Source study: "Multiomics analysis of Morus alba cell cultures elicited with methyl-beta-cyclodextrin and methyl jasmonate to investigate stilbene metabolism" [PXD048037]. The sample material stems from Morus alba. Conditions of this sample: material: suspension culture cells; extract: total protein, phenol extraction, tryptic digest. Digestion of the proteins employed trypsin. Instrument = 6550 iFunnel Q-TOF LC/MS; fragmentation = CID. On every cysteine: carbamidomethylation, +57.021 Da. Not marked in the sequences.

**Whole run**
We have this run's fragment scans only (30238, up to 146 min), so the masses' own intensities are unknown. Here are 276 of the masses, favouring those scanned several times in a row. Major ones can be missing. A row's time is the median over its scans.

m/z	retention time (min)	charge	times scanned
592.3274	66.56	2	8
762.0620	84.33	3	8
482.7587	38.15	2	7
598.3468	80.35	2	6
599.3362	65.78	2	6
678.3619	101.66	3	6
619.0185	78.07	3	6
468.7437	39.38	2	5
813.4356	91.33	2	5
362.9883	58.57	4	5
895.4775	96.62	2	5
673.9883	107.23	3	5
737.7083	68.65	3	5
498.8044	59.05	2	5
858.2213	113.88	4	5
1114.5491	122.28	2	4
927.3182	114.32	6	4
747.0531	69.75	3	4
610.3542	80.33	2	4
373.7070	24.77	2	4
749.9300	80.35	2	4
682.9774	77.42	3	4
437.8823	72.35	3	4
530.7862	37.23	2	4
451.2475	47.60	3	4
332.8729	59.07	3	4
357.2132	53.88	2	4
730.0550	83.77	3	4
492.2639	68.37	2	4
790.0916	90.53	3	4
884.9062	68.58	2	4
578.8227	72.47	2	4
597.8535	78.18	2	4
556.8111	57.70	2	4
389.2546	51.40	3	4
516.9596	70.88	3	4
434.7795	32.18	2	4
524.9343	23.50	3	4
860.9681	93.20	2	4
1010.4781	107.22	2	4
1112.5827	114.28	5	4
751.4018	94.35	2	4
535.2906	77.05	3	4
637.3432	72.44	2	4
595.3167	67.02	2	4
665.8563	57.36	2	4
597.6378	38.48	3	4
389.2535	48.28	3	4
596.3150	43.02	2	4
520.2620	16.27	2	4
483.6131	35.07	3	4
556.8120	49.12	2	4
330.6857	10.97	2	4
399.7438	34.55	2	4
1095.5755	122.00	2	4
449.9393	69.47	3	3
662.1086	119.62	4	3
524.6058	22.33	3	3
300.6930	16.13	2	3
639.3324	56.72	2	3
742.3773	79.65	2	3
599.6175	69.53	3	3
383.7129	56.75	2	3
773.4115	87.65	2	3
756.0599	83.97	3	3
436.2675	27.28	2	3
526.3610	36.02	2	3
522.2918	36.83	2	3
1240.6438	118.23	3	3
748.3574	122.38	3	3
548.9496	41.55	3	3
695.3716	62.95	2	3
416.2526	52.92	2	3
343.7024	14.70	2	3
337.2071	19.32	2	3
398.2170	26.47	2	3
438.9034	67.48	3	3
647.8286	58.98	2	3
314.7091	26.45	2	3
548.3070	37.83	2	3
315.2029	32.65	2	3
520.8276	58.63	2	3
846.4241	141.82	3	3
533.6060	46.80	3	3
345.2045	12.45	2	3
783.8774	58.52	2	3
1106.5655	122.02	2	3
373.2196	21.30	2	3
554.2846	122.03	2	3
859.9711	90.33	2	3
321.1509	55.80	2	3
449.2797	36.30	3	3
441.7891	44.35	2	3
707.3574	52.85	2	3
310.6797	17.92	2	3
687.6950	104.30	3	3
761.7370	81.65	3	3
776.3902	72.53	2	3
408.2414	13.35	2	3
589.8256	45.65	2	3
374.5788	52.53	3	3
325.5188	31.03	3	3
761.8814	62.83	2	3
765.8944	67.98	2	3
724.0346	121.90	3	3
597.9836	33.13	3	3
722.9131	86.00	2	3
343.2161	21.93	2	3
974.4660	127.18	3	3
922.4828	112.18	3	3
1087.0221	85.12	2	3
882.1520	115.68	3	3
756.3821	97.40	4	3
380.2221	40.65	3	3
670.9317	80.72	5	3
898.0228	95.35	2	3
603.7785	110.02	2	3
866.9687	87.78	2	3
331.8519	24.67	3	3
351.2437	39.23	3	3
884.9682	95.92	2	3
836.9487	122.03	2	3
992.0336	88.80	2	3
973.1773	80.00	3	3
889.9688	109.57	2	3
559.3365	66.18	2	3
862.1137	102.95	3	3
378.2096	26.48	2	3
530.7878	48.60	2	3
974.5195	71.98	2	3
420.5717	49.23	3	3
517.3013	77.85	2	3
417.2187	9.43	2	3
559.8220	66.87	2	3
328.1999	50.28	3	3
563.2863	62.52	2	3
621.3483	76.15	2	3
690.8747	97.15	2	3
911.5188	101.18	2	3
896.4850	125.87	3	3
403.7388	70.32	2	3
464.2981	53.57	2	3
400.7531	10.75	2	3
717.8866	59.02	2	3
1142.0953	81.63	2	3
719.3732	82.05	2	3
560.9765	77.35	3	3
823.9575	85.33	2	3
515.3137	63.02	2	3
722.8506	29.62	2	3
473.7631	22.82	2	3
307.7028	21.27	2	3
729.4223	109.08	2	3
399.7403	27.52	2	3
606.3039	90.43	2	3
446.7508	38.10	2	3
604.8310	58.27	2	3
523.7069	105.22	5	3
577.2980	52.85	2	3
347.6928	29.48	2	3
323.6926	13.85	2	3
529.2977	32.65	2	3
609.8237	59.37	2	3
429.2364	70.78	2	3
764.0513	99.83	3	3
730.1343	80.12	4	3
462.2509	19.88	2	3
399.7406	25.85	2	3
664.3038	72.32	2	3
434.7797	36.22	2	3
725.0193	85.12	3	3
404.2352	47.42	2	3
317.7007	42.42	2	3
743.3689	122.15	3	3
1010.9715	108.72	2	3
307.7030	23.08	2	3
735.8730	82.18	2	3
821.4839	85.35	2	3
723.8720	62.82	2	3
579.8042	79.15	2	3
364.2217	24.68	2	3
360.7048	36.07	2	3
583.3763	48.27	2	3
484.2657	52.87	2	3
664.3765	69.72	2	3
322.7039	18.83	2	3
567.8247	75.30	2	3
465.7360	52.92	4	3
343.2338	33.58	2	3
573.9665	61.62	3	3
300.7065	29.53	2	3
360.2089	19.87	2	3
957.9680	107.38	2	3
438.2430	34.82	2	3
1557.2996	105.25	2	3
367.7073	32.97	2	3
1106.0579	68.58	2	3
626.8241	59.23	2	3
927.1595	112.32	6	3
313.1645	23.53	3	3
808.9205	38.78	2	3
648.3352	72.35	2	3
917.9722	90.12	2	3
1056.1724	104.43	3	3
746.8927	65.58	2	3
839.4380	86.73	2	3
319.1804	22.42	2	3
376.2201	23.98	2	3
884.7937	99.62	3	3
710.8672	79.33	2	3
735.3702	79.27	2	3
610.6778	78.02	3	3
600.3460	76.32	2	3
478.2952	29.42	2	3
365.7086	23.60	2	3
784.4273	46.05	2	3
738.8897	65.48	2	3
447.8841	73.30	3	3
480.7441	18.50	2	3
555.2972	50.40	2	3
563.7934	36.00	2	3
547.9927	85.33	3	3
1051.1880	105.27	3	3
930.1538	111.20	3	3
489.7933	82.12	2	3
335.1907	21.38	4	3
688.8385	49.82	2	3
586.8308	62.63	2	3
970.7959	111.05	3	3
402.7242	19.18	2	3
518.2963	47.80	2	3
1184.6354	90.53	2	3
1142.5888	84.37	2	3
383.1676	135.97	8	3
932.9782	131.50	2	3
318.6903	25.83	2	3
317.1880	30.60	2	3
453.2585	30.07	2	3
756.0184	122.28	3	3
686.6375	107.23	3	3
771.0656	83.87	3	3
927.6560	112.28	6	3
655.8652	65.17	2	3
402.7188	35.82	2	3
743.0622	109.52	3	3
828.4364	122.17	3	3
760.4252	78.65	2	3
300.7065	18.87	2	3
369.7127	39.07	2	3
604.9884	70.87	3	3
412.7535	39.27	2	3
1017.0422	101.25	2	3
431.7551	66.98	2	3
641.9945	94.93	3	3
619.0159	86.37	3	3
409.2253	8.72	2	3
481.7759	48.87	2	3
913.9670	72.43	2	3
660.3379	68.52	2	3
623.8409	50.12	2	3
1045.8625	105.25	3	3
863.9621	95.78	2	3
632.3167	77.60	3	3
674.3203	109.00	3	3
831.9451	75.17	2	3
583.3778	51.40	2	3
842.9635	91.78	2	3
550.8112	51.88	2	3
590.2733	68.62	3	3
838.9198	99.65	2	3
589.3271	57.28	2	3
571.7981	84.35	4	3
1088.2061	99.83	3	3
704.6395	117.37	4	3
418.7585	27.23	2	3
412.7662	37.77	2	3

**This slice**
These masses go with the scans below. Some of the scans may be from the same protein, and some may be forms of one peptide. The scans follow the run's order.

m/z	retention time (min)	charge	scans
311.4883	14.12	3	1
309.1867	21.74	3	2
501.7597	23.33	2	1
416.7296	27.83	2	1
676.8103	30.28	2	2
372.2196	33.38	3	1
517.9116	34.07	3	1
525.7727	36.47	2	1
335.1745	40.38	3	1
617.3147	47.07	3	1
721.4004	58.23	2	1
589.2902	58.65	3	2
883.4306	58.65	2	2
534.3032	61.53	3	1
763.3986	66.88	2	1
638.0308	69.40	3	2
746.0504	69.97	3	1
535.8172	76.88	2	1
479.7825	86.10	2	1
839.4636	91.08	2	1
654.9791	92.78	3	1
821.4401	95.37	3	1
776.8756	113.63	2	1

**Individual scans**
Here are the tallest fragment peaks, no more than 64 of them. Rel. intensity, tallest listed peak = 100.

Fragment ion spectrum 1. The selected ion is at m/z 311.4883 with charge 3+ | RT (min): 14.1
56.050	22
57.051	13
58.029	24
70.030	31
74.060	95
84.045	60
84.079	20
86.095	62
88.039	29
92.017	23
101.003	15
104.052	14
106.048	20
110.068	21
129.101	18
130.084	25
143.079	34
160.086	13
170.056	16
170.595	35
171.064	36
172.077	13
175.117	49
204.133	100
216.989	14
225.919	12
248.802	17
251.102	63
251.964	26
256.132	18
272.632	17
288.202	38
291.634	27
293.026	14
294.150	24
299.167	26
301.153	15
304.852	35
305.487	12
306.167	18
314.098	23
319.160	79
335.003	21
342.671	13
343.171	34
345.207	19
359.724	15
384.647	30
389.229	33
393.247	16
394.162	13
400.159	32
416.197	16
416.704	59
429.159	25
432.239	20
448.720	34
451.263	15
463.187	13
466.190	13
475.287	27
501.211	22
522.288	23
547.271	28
Candidates, best first:
  TFHDLN(+0.98)GK (confident)
Fragment ions: 74.060: y1++, 204.133: y2+, 319.160: y3+, 160.086: y3++, 432.239: y4+, 547.271: y5+, 342.671: y6++, 416.197: y7++, 501.211: b4+, 129.101: y1-H2O+, 130.084: y1-NH3+, 305.487: precursor-H2O+++, 400.159: FHD internal, 86.095: immonium L/I, 88.039: immonium D, 110.068: immonium H

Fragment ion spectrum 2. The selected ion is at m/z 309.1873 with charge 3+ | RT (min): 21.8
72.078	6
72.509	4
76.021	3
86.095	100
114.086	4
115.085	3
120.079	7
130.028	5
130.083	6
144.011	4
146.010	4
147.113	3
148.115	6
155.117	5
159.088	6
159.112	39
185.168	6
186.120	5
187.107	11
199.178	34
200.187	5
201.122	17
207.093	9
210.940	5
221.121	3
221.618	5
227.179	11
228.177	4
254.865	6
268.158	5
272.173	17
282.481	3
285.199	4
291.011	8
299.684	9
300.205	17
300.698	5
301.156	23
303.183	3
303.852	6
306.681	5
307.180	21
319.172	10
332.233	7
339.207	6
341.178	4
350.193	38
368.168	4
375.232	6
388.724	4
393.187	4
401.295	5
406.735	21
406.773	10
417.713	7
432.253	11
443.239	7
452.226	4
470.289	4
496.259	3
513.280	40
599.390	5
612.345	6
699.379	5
Candidates, best first:
  LLSVAGHTK (fairly confident)
Fragment ions: 147.113: y1+, 513.280: y5+, 612.345: y6+, 306.681: y6++, 699.379: y7+, 350.193: y7++, 406.735: y8++, 227.179: b2+, 199.178: a2+, 303.183: precursor-H2O+++, 159.112: SV-CO internal, 187.107: SV internal, 201.122: LS internal, 86.095: immonium L/I

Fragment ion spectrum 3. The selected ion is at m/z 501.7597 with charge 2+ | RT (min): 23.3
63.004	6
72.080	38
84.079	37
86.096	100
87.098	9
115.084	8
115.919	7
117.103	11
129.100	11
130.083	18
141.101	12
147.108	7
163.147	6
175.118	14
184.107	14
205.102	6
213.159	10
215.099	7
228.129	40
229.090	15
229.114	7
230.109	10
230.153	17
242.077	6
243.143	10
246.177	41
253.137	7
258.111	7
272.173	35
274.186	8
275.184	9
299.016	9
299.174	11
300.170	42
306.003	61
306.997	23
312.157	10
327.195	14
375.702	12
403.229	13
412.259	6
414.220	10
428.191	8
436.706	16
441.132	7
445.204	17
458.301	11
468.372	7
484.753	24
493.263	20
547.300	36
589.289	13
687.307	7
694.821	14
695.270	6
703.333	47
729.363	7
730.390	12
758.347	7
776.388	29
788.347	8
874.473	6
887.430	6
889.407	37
Candidates, best first:
  IWNNNDVK (fairly confident)
Fragment ions: 246.177: y2+, 589.289: y5+, 703.333: y6+, 889.407: y7+, 445.204: y7++, 300.170: b2+, 414.220: b3+, 129.100: y1-H2O+, 130.083: y1-NH3+, 436.706: y7-NH3++, 272.173: a2+, 72.080: immonium V, 84.079: immonium K-NH3, 86.096: immonium L/I, 87.098: immonium L/I 13C

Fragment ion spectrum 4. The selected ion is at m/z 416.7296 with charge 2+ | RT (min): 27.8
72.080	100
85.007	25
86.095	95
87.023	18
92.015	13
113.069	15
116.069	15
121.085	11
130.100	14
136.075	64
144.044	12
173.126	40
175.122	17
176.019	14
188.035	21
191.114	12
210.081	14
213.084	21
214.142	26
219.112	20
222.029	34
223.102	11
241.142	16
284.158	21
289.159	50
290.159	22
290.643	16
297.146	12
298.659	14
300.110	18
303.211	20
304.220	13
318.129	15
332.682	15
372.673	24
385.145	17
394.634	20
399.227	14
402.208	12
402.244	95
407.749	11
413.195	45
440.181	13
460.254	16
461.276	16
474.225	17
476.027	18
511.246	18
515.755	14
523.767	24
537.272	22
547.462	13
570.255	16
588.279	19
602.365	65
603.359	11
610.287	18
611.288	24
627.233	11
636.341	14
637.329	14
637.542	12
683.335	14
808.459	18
Candidates, best first:
  ETSLLGGR (confident)
Fragment ions: 175.122: y1+, 289.159: y3+, 402.244: y4+, 602.365: y6+, 318.129: b3+, 213.084: b2-H2O+, 413.195: b4-H2O+, 86.095: immonium L/I

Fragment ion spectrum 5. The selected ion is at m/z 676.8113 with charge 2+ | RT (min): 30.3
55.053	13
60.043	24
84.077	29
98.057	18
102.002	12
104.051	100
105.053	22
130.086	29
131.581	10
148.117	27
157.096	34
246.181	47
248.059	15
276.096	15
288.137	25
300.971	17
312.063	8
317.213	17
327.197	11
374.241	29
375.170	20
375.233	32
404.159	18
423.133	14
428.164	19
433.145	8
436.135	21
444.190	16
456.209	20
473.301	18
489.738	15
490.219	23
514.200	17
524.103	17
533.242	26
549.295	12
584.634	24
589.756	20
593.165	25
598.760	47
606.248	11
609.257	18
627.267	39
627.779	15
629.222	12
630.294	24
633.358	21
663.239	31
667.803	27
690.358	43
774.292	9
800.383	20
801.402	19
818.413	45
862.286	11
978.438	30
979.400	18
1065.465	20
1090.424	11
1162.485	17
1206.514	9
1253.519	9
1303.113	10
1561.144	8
Candidates, best first:
  VGMSCQGCVGAVK (confident)
Fragment ions: 246.181: y2+, 317.213: y3+, 374.241: y4+, 473.301: y5+, 690.358: y7+, 818.413: y8+, 978.438: y9+, 489.738: y9++, 1065.465: y10+, 533.242: y10++, 598.760: y11++, 1253.519: y12+, 627.267: y12++, 157.096: b2+, 288.137: b3+, 375.170: b4+, 1206.514: b12+, 130.086: y1-NH3+, 801.402: y8-NH3+, 589.756: y11-H2O++, 862.286: b8-H2O+, 1090.424: b11-NH3+, 667.803: precursor-H2O++, 433.145: SCQG internal, 60.043: immonium S, 104.051: immonium M, 105.053: immonium M 13C

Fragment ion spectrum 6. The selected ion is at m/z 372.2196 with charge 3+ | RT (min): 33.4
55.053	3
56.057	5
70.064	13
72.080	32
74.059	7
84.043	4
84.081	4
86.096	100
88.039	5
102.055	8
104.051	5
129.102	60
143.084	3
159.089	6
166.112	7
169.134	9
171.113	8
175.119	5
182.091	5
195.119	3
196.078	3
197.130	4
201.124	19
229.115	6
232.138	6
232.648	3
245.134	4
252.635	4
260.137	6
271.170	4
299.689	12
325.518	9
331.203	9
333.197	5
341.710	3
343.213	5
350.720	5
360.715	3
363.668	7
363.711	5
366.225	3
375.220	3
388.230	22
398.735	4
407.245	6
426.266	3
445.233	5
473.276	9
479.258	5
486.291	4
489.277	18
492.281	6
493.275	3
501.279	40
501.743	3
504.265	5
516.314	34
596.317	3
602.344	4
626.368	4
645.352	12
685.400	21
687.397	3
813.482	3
Candidates, best first:
  LGMKPVTGVGR (confident)
Fragment ions: 175.119: y1+, 232.138: y2+, 331.203: y3+, 388.230: y4+, 489.277: y5+, 685.400: y7+, 813.482: y8+, 407.245: y8++, 501.279: y10++, 171.113: b2+, 626.368: b6+, 398.735: y8-NH3++, 492.281: y10-H2O++, 201.124: VT internal, 70.064: immonium P, 72.080: immonium V, 74.059: immonium T, 84.081: immonium K-NH3, 86.096: immonium L/I, 104.051: immonium M

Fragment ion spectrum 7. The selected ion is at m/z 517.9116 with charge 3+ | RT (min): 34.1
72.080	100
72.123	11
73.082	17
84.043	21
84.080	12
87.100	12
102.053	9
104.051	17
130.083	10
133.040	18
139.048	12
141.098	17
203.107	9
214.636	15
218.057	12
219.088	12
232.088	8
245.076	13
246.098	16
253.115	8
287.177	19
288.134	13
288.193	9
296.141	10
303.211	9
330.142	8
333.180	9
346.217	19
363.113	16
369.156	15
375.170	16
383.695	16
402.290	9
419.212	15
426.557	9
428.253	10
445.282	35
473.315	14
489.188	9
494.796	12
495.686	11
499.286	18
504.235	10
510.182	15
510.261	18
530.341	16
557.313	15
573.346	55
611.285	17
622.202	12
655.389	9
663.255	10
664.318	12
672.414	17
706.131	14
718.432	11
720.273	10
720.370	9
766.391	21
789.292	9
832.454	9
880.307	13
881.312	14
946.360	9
Relative to scan 5, this peptide measures about 199.10 Da heavier. The peaks in common include scan 5's b3+ and b4+. Moved by the same mass: that scan's y2+ to 445.282 (y3+ here), y4+ to 573.346 (y5+ here), y5+ to 672.414 (y6+ here).
Candidates, best first:
  VGMSCQGCVGAVK(+43.01)R (fairly confident)
Fragment ions: 346.217: y2+, 445.282: y3+, 573.346: y5+, 287.177: y5++, 672.414: y6+, 832.454: y7+, 288.134: b3+, 375.170: b4+, 663.255: b6+, 720.273: b7+, 880.307: b8+, 214.636: y3-NH3++, 655.389: y6-NH3+, 72.080: immonium V, 84.043: immonium Q-NH3, 104.051: immonium M, 73.082: immonium V 13C, 881.312: b8+ 13C

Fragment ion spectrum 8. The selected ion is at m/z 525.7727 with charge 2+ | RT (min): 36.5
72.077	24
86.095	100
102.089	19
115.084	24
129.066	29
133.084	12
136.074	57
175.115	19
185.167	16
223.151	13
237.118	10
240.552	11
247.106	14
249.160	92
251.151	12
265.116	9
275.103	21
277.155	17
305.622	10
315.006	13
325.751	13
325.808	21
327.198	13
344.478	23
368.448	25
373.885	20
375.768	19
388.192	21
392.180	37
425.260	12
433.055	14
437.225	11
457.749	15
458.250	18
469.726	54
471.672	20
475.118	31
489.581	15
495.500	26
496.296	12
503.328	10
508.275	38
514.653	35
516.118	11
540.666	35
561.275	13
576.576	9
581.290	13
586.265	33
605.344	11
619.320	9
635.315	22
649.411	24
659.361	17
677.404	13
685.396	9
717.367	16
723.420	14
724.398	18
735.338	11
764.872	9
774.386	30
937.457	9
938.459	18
Candidates, best first:
  LYDYAHIR (confident)
Fragment ions: 175.115: y1+, 425.260: y3+, 496.296: y4+, 659.361: y5+, 774.386: y6+, 937.457: y7+, 277.155: b2+, 392.180: b3+, 249.160: a2+, 86.095: immonium L/I, 136.074: immonium Y

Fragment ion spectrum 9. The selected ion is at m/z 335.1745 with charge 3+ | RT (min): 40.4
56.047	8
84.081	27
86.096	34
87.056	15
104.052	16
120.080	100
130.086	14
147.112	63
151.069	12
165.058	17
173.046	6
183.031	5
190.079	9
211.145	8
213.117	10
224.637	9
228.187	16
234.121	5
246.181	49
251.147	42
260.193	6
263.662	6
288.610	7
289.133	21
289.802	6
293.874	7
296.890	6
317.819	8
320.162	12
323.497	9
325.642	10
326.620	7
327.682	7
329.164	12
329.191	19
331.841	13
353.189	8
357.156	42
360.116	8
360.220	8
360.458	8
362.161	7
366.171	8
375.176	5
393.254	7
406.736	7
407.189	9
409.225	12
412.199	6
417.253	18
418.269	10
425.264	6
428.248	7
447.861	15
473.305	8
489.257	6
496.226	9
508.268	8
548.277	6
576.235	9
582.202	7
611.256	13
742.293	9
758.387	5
Candidates, best first:
  LHMNDFVK (confident)
Fragment ions: 147.112: y1+, 246.181: y2+, 393.254: y3+, 508.268: y4+, 251.147: b2+, 496.226: b4+, 611.256: b5+, 130.086: y1-NH3+, 329.164: precursor-H2O+++, 84.081: immonium K-NH3, 86.096: immonium L/I, 104.052: immonium M, 120.080: immonium F

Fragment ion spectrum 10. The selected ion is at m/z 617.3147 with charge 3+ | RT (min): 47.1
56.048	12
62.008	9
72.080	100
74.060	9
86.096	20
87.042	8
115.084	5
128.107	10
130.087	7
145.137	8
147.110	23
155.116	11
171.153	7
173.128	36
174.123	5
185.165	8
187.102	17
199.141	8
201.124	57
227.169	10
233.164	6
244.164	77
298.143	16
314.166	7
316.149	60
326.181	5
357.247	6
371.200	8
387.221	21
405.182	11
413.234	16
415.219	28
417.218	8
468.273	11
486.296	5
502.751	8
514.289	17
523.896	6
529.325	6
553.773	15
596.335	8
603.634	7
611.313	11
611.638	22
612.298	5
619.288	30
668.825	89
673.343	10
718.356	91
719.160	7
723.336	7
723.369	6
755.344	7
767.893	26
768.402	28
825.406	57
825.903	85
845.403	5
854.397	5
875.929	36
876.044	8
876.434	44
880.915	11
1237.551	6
Candidates, best first:
  VTDVVVMYDQNTGRPR (fairly confident)
Fragment ions: 553.773: y9++, 619.288: y10++, 668.825: y11++, 718.356: y12++, 767.893: y13++, 825.406: y14++, 875.929: y15++, 201.124: b2+, 316.149: b3+, 415.219: b4+, 514.289: b5+, 468.273: y4-NH3+, 298.143: b3-H2O+, 173.128: a2+, 387.221: a4+, 486.296: a5+, 611.313: precursor-H2O+++, 611.638: precursor-NH3+++, 72.080: immonium V, 74.060: immonium T, 825.903: y14++ 13C, 876.434: y15++ 13C

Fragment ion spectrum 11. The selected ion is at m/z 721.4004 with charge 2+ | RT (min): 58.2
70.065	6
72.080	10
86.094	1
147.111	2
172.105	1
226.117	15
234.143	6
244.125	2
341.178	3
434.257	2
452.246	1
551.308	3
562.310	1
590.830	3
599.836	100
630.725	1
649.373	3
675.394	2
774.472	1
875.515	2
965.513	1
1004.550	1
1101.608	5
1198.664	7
Candidates, best first:
  GSVPPETVLQTVSK (confident)
Fragment ions: 147.111: y1+, 234.143: y2+, 434.257: y4+, 562.310: y5+, 675.394: y6+, 774.472: y7+, 875.515: y8+, 1004.550: y9+, 1101.608: y10+, 551.308: y10++, 1198.664: y11+, 599.836: y11++, 649.373: y12++, 244.125: b3+, 341.178: b4+, 590.830: y11-H2O++, 226.117: b3-H2O+, 70.065: immonium P, 72.080: immonium V, 86.094: immonium L/I

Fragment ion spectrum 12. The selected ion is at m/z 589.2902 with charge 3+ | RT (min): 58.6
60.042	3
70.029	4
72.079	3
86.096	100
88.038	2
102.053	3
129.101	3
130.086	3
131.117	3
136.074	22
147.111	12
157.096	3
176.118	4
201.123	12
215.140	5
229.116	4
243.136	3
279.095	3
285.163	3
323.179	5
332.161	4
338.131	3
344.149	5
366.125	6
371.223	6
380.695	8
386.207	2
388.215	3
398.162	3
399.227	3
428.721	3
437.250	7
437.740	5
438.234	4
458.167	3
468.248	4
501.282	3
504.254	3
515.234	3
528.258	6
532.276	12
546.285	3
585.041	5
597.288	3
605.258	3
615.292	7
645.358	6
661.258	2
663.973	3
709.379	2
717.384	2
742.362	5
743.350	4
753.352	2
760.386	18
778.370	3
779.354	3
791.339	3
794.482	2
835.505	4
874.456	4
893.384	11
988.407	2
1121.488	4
Candidates, best first:
  LEGVESYDIDIEQQK (confident)
Fragment ions: 147.111: y1+, 532.276: y4+, 645.358: y5+, 323.179: y5++, 760.386: y6+, 380.695: y6++, 243.136: b2+, 399.227: b4+, 528.258: b5+, 615.292: b6+, 778.370: b7+, 893.384: b8+, 1121.488: b10+, 129.101: y1-H2O+, 130.086: y1-NH3+, 386.207: y3-NH3+, 742.362: y6-H2O+, 743.350: y6-NH3+, 428.721: y7-NH3++, 753.352: y13-H2O++, 597.288: b6-H2O+, 215.140: a2+, 157.096: GV internal, 72.079: immonium V, 86.096: immonium L/I, 88.038: immonium D, 136.074: immonium Y

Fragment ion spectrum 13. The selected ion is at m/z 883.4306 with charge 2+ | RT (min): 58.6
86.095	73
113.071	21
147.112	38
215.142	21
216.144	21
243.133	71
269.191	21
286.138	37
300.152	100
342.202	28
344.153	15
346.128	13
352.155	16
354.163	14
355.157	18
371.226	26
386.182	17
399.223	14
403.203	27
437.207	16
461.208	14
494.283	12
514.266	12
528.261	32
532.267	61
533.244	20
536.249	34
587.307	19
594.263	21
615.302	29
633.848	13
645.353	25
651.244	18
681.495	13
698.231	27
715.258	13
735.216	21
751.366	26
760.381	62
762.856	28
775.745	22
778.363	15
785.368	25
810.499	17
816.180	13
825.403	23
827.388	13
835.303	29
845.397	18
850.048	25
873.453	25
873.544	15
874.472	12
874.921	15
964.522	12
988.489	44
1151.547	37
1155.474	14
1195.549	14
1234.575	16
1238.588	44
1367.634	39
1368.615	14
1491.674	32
The same neutral mass as scan 12, at another charge and at about the same time. The peaks in common include that scan's b4+, b5+, b6+, b7+, y1+, y4+, y5+ and y6+.
Candidates, best first:
  LEGVESYDIDIEQQK (confident)
Fragment ions: 147.112: y1+, 532.267: y4+, 645.353: y5+, 760.381: y6+, 873.453: y7+, 988.489: y8+, 1151.547: y9+, 1238.588: y10+, 1367.634: y11+, 243.133: b2+, 300.152: b3+, 399.223: b4+, 528.261: b5+, 615.302: b6+, 778.363: b7+, 1234.575: b11+, 1491.674: b13+, 514.266: y4-H2O+, 215.142: a2+, 371.226: a4+, 874.921: precursor-NH3++, 286.138: EGV internal, 342.202: IDI internal, 86.095: immonium L/I

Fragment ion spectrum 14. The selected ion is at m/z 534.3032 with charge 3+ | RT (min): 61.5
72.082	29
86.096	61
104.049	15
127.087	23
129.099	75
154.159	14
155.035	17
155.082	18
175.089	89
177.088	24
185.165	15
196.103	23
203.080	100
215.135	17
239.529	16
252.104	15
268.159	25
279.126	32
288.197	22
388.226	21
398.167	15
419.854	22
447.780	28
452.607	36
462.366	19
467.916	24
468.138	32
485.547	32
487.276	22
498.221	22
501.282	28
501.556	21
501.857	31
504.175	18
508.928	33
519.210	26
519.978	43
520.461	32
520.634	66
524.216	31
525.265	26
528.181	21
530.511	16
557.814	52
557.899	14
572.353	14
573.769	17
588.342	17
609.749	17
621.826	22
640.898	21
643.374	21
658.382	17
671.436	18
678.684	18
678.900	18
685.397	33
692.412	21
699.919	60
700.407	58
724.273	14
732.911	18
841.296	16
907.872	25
Against scan 6, this peptide measures about 486.25 Da heavier. The peaks in common include that scan's y4+, y7+ and y10++.
Candidates, best first:
  AMLK(+43.01)LGMKPVTGVGR (fairly confident)
Fragment ions: 388.226: y4+, 588.342: y6+, 685.397: y7+, 501.282: y10++, 557.814: y11++, 643.374: y12++, 699.919: y13++, 487.276: b4+, 175.089: a2+, 72.082: immonium V, 86.096: immonium L/I

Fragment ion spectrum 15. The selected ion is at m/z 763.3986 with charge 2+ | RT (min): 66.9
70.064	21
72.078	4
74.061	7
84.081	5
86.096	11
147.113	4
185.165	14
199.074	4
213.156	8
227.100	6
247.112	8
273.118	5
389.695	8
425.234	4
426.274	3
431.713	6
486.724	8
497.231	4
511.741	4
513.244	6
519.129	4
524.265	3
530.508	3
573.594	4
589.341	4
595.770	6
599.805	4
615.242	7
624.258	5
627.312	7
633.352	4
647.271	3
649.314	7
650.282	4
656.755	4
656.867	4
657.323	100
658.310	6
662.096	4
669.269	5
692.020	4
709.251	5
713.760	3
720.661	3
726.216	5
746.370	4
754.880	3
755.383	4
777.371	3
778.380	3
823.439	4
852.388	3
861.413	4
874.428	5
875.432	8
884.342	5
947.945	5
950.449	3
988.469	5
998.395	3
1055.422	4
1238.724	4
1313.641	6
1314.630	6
Candidates, best first:
  VIPEVNPEAMEGIK (doubtful)
Fragment ions: 147.113: y1+, 777.371: y7+, 874.428: y8+, 988.469: y9+, 1313.641: y12+, 657.323: y12++, 213.156: b2+, 861.413: b8-NH3+, 185.165: a2+, 754.880: precursor-NH3++, 227.100: PE internal, 615.242: PEAMEG internal, 70.064: immonium P, 72.078: immonium V, 84.081: immonium K-NH3, 86.096: immonium L/I, 755.383: precursor-NH3++ 13C

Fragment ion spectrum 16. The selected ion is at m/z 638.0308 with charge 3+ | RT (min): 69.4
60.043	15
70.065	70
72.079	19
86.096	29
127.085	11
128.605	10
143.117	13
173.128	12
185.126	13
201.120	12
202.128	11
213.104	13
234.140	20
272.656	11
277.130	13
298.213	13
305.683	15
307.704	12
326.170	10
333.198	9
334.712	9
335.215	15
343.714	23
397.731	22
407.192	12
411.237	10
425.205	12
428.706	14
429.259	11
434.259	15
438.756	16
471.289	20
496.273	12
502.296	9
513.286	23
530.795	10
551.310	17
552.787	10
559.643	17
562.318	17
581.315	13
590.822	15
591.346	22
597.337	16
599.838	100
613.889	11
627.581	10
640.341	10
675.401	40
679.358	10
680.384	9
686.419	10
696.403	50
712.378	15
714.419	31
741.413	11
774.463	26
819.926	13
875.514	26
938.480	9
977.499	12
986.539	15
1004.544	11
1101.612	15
Against scan 11, this peptide measures about 470.28 Da heavier. The peaks in common include scan 11's y5+, y6+, y7+, y8+, y9+, y10+, y10++ and y11++. Moved by the same mass: scan 11's b3+ to 714.419 (b7+ here).
Candidates, best first:
  VTVK(+43.01)GSVPPETVLQTVSK (fairly confident)
Fragment ions: 234.140: y2+, 434.259: y4+, 562.318: y5+, 675.401: y6+, 774.463: y7+, 875.514: y8+, 1004.544: y9+, 1101.612: y10+, 551.310: y10++, 599.838: y11++, 201.120: b2+, 471.289: b4+, 714.419: b7+, 272.656: y5-H2O++, 429.259: y8-H2O++, 986.539: y9-H2O+, 590.822: y11-H2O++, 597.337: b6-H2O+, 696.403: b7-H2O+, 397.731: b8-NH3++, 173.128: a2+, 686.419: a7+, 425.205: PPET internal, 60.043: immonium S, 70.065: immonium P, 72.079: immonium V, 86.096: immonium L/I

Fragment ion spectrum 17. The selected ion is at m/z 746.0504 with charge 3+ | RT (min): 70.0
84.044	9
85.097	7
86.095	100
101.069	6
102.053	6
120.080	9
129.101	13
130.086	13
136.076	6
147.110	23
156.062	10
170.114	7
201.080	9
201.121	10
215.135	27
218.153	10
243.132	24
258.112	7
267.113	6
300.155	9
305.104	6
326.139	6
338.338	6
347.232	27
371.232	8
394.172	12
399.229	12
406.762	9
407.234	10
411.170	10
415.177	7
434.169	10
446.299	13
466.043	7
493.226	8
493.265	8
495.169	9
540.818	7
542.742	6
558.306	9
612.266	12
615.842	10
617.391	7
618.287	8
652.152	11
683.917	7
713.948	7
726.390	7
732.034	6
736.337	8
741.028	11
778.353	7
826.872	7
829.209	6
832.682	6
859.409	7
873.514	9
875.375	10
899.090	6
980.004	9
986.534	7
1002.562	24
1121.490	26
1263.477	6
Against scan 12, this peptide measures about 470.28 Da heavier. Shared peaks include scan 12's b2+, b4+, b7+, b10+ and y1+. Shifted by that mass, divided by the ion's charge: scan 12's y4+ to 1002.562 (y8+ here), y6++ to 615.842 (y10++ here).
Candidates, best first:
  LEGVESYDIDIEQQK(+43.01)VTVK (fairly confident)
Fragment ions: 147.110: y1+, 347.232: y3+, 446.299: y4+, 617.391: y5+, 873.514: y7+, 1002.562: y8+, 615.842: y10++, 243.132: b2+, 300.155: b3+, 399.229: b4+, 778.353: b7+, 1121.490: b10+, 129.101: y1-H2O+, 130.086: y1-NH3+, 493.265: y8-NH3++, 875.375: b8-H2O+, 215.135: a2+, 201.121: VT internal, 495.169: ESYD internal, 84.044: immonium E-H2O, 86.095: immonium L/I, 136.076: immonium Y

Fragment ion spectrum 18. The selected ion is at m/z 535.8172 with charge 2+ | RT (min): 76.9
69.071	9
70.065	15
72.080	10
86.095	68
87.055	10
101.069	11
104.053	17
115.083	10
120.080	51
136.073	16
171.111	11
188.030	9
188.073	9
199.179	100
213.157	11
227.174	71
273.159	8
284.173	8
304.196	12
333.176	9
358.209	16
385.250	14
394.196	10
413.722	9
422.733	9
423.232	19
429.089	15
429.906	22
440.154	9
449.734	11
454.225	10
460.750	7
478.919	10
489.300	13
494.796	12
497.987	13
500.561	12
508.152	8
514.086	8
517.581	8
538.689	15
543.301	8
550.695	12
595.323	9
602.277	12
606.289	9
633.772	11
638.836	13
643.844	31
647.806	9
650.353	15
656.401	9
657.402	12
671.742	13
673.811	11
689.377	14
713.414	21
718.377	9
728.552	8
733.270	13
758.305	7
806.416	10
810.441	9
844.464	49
Candidates, best first:
  LLMELLNPK (tentative)
Fragment ions: 358.209: y3+, 844.464: y7+, 422.733: y7++, 227.174: b2+, 713.414: b6+, 413.722: y7-H2O++, 810.441: b7-NH3+, 199.179: a2+, 70.065: immonium P, 86.095: immonium L/I, 87.055: immonium N, 104.053: immonium M

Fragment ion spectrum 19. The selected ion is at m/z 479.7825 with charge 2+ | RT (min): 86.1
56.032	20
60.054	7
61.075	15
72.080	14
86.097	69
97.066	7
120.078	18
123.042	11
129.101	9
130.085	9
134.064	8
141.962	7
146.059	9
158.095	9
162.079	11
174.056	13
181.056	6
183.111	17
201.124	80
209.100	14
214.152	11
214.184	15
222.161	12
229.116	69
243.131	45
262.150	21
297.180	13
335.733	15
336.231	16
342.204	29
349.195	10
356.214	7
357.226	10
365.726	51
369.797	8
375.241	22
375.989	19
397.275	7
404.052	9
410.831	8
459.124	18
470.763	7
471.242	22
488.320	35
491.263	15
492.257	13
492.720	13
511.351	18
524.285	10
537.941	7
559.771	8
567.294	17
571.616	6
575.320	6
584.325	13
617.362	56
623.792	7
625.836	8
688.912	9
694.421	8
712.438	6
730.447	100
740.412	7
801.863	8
Candidates, best first:
  DLLELLSR (confident)
Fragment ions: 262.150: y2+, 375.241: y3+, 488.320: y4+, 617.362: y5+, 730.447: y6+, 365.726: y6++, 229.116: b2+, 342.204: b3+, 471.242: b4+, 584.325: b5+, 158.095: y1-NH3+, 357.226: y3-H2O+, 712.438: y6-H2O+, 201.124: a2+, 243.131: LE internal, 86.097: immonium L/I

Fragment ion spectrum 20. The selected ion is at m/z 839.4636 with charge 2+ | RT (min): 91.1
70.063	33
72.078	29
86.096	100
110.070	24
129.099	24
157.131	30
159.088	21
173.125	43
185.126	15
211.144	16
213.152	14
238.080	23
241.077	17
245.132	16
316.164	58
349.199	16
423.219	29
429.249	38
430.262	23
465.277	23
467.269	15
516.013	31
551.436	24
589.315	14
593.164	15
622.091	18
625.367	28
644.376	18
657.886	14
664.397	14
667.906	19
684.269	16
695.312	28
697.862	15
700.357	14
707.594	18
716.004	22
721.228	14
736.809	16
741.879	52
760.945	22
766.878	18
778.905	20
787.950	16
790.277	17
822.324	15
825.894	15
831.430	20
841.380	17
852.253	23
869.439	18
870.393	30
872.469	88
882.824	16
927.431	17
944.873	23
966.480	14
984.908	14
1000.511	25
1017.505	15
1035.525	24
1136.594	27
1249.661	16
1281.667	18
Candidates, best first:
  LMALLTYPSVEEAIK (confident)
Fragment ions: 589.315: y5+, 872.469: y8+, 1035.525: y9+, 1136.594: y10+, 1249.661: y11+, 245.132: b2+, 316.164: b3+, 429.249: b4+, 1017.505: y9-H2O+, 625.367: b6-H2O+, 70.063: immonium P, 72.078: immonium V, 86.096: immonium L/I

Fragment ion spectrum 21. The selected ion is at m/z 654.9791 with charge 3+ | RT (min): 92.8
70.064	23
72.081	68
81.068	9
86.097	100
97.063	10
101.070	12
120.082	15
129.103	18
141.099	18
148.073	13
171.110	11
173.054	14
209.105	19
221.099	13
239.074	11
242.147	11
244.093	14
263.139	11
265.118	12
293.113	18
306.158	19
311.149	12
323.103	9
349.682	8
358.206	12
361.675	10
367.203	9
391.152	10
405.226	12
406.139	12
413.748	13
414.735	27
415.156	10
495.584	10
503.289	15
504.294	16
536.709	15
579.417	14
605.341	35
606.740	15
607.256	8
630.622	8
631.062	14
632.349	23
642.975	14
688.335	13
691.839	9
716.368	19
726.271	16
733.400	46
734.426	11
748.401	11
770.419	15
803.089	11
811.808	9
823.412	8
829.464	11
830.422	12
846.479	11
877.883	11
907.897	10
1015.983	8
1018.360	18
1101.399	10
Candidates, best first:
  EYFENYGDVLQTVVMR (confident)
Fragment ions: 306.158: y2+, 405.226: y3+, 504.294: y4+, 605.341: y5+, 733.400: y6+, 367.203: y6++, 846.479: y7+, 293.113: b2+, 716.368: y6-NH3+, 829.464: y7-NH3+, 414.735: y7-H2O++, 265.118: a2+, 173.054: GD internal, 242.147: LQ internal, 244.093: EN internal, 72.081: immonium V, 86.097: immonium L/I, 101.070: immonium Q, 120.082: immonium F

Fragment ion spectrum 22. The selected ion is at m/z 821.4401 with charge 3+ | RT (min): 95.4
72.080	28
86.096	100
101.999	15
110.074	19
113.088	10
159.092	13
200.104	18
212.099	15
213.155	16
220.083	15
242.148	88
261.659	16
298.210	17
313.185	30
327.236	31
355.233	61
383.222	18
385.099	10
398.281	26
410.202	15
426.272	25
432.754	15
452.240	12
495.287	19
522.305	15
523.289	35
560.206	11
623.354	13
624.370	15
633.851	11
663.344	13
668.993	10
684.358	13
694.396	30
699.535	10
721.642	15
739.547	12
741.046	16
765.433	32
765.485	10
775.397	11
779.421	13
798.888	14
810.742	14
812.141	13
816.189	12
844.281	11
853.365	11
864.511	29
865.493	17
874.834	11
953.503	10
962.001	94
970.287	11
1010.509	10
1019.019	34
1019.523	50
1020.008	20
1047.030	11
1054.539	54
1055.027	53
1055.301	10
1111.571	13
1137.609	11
Candidates, best first:
  GALIANPNCSTIICLVAATPLHR (fairly confident)
Fragment ions: 522.305: y4+, 261.659: y4++, 623.354: y5+, 694.396: y6+, 765.433: y7+, 383.222: y7++, 864.511: y8+, 432.754: y8++, 1137.609: y10+, 962.001: y17++, 1019.019: y18++, 1054.539: y19++, 242.148: b3+, 355.233: b4+, 426.272: b5+, 953.503: y17-NH3++, 1010.509: y18-NH3++, 523.289: b6-NH3+, 327.236: a4+, 298.210: ALI internal, 72.080: immonium V, 86.096: immonium L/I, 110.074: immonium H, 1019.523: y18++ 13C

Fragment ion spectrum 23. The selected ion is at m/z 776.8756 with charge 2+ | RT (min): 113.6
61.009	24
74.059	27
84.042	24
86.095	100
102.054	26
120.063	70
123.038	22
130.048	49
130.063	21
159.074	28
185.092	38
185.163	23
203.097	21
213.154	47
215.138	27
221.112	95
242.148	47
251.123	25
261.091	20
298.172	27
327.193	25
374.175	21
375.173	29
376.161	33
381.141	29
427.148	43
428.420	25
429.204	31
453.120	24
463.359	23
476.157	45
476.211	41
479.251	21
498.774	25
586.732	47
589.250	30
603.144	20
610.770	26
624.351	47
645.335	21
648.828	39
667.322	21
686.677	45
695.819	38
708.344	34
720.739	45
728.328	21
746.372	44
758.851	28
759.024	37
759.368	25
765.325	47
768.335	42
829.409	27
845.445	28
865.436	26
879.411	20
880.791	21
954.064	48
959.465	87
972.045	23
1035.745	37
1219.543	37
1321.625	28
Candidates, best first:
  TSDGDIVSAIMELTT (confident)
Fragment ions: 120.063: y1+, 221.112: y2+, 865.436: y8+, 476.157: b5+, 589.250: b6+, 959.465: b10+, 1219.543: b12+, 102.054: y1-H2O+, 74.059: a1+, 374.175: IME internal, 86.095: immonium L/I

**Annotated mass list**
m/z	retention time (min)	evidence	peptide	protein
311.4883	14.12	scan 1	TFHDLN(+0.98)GK	Uncharacterized RNA-binding protein (W9S372)
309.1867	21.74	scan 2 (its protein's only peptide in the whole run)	LLSVAGHTK	Acyl-CoA-binding domain-containing protein 4 (W9QRU3) (rests on one peptide)
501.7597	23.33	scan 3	IWNNNDVK	aspartate-semialdehyde dehydrogenase (W9R0S2)
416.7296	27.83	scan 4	ETSLLGGR	GYF domain-containing protein (W9R7U9)
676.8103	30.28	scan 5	VGMSCQGCVGAVK	Copper transport protein ATOX1 (W9QGD7)
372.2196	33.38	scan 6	LGMKPVTGVGR	Nascent polypeptide-associated complex subunit alpha-like protein 2 (W9RT39)
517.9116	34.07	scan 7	VGMSCQGCVGAVK(+43.01)R	Copper transport protein ATOX1 (W9QGD7)
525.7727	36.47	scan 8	LYDYAHIR	Serine hydroxymethyltransferase (W9RZN3)
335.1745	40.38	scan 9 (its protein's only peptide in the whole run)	LHMNDFVK	Gamma-glutamylcyclotransferase AIG2-like domain-containing protein (W9SY61) (rests on one peptide)
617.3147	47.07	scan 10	VTDVVVMYDQNTGRPR	Uncharacterized RNA-binding protein (W9S372)
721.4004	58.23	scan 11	GSVPPETVLQTVSK	Copper transport protein ATOX1 (W9QGD7)
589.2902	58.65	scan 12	LEGVESYDIDIEQQK	Copper transport protein ATOX1 (W9QGD7)
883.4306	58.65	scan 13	LEGVESYDIDIEQQK	Copper transport protein ATOX1 (W9QGD7)
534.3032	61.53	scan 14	AMLK(+43.01)LGMKPVTGVGR	Nascent polypeptide-associated complex subunit alpha-like protein 2 (W9RT39)
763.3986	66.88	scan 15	VIPEVNPEAMEGIK (only a guess)	aspartate-semialdehyde dehydrogenase (W9R0S2), if the peptide is right
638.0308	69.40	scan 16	VTVK(+43.01)GSVPPETVLQTVSK	Copper transport protein ATOX1 (W9QGD7)
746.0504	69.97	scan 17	LEGVESYDIDIEQQK(+43.01)VTVK	Copper transport protein ATOX1 (W9QGD7)
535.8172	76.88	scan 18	LLMELLNPK (uncertain)	GYF domain-containing protein (W9R7U9), if the peptide is right
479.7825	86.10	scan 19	DLLELLSR	GYF domain-containing protein (W9R7U9)
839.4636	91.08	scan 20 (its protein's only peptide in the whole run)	LMALLTYPSVEEAIK	chorismate mutase (W9QTD0) (rests on one peptide)
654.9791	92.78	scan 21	EYFENYGDVLQTVVMR	Uncharacterized RNA-binding protein (W9S372)
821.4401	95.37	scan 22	GALIANPNCSTIICLVAATPLHR	aspartate-semialdehyde dehydrogenase (W9R0S2)
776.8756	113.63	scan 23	TSDGDIVSAIMELTT	Nascent polypeptide-associated complex subunit alpha-like protein 2 (W9RT39)

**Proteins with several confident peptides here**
- Scans 1, 10 and 21: 3 peptides of Uncharacterized RNA-binding protein (L484_003718, W9S372, Morus notabilis). These scans cover residues 24-39, 136-151 and 171-178 of its 450 residues.
- Scans 3 and 22: 2 peptides of aspartate-semialdehyde dehydrogenase (L484_005522, W9R0S2, Morus notabilis). These scans cover residues 163-185 and 263-270 of its 376 residues. Scan 15 may belong here too.
- Scans 4 and 19: 2 peptides of GYF domain-containing protein (L484_017478, W9R7U9, Morus notabilis). These scans cover residues 123-130 and 1001-1008 of its 1529 residues. Scan 18 may belong here too.
- Scans 5, 7, 11, 12, 13, 16 and 17: 6 peptides of Copper transport protein ATOX1 (L484_018316, W9QGD7, Morus notabilis). These scans cover residues 9-22 and 27-59 of its 106 residues.
- Scans 6, 14 and 23: 3 peptides of Nascent polypeptide-associated complex subunit alpha-like protein 2 (L484_002597, W9RT39, Morus notabilis). These scans cover residues 89-103 and 213-227 of its 227 residues.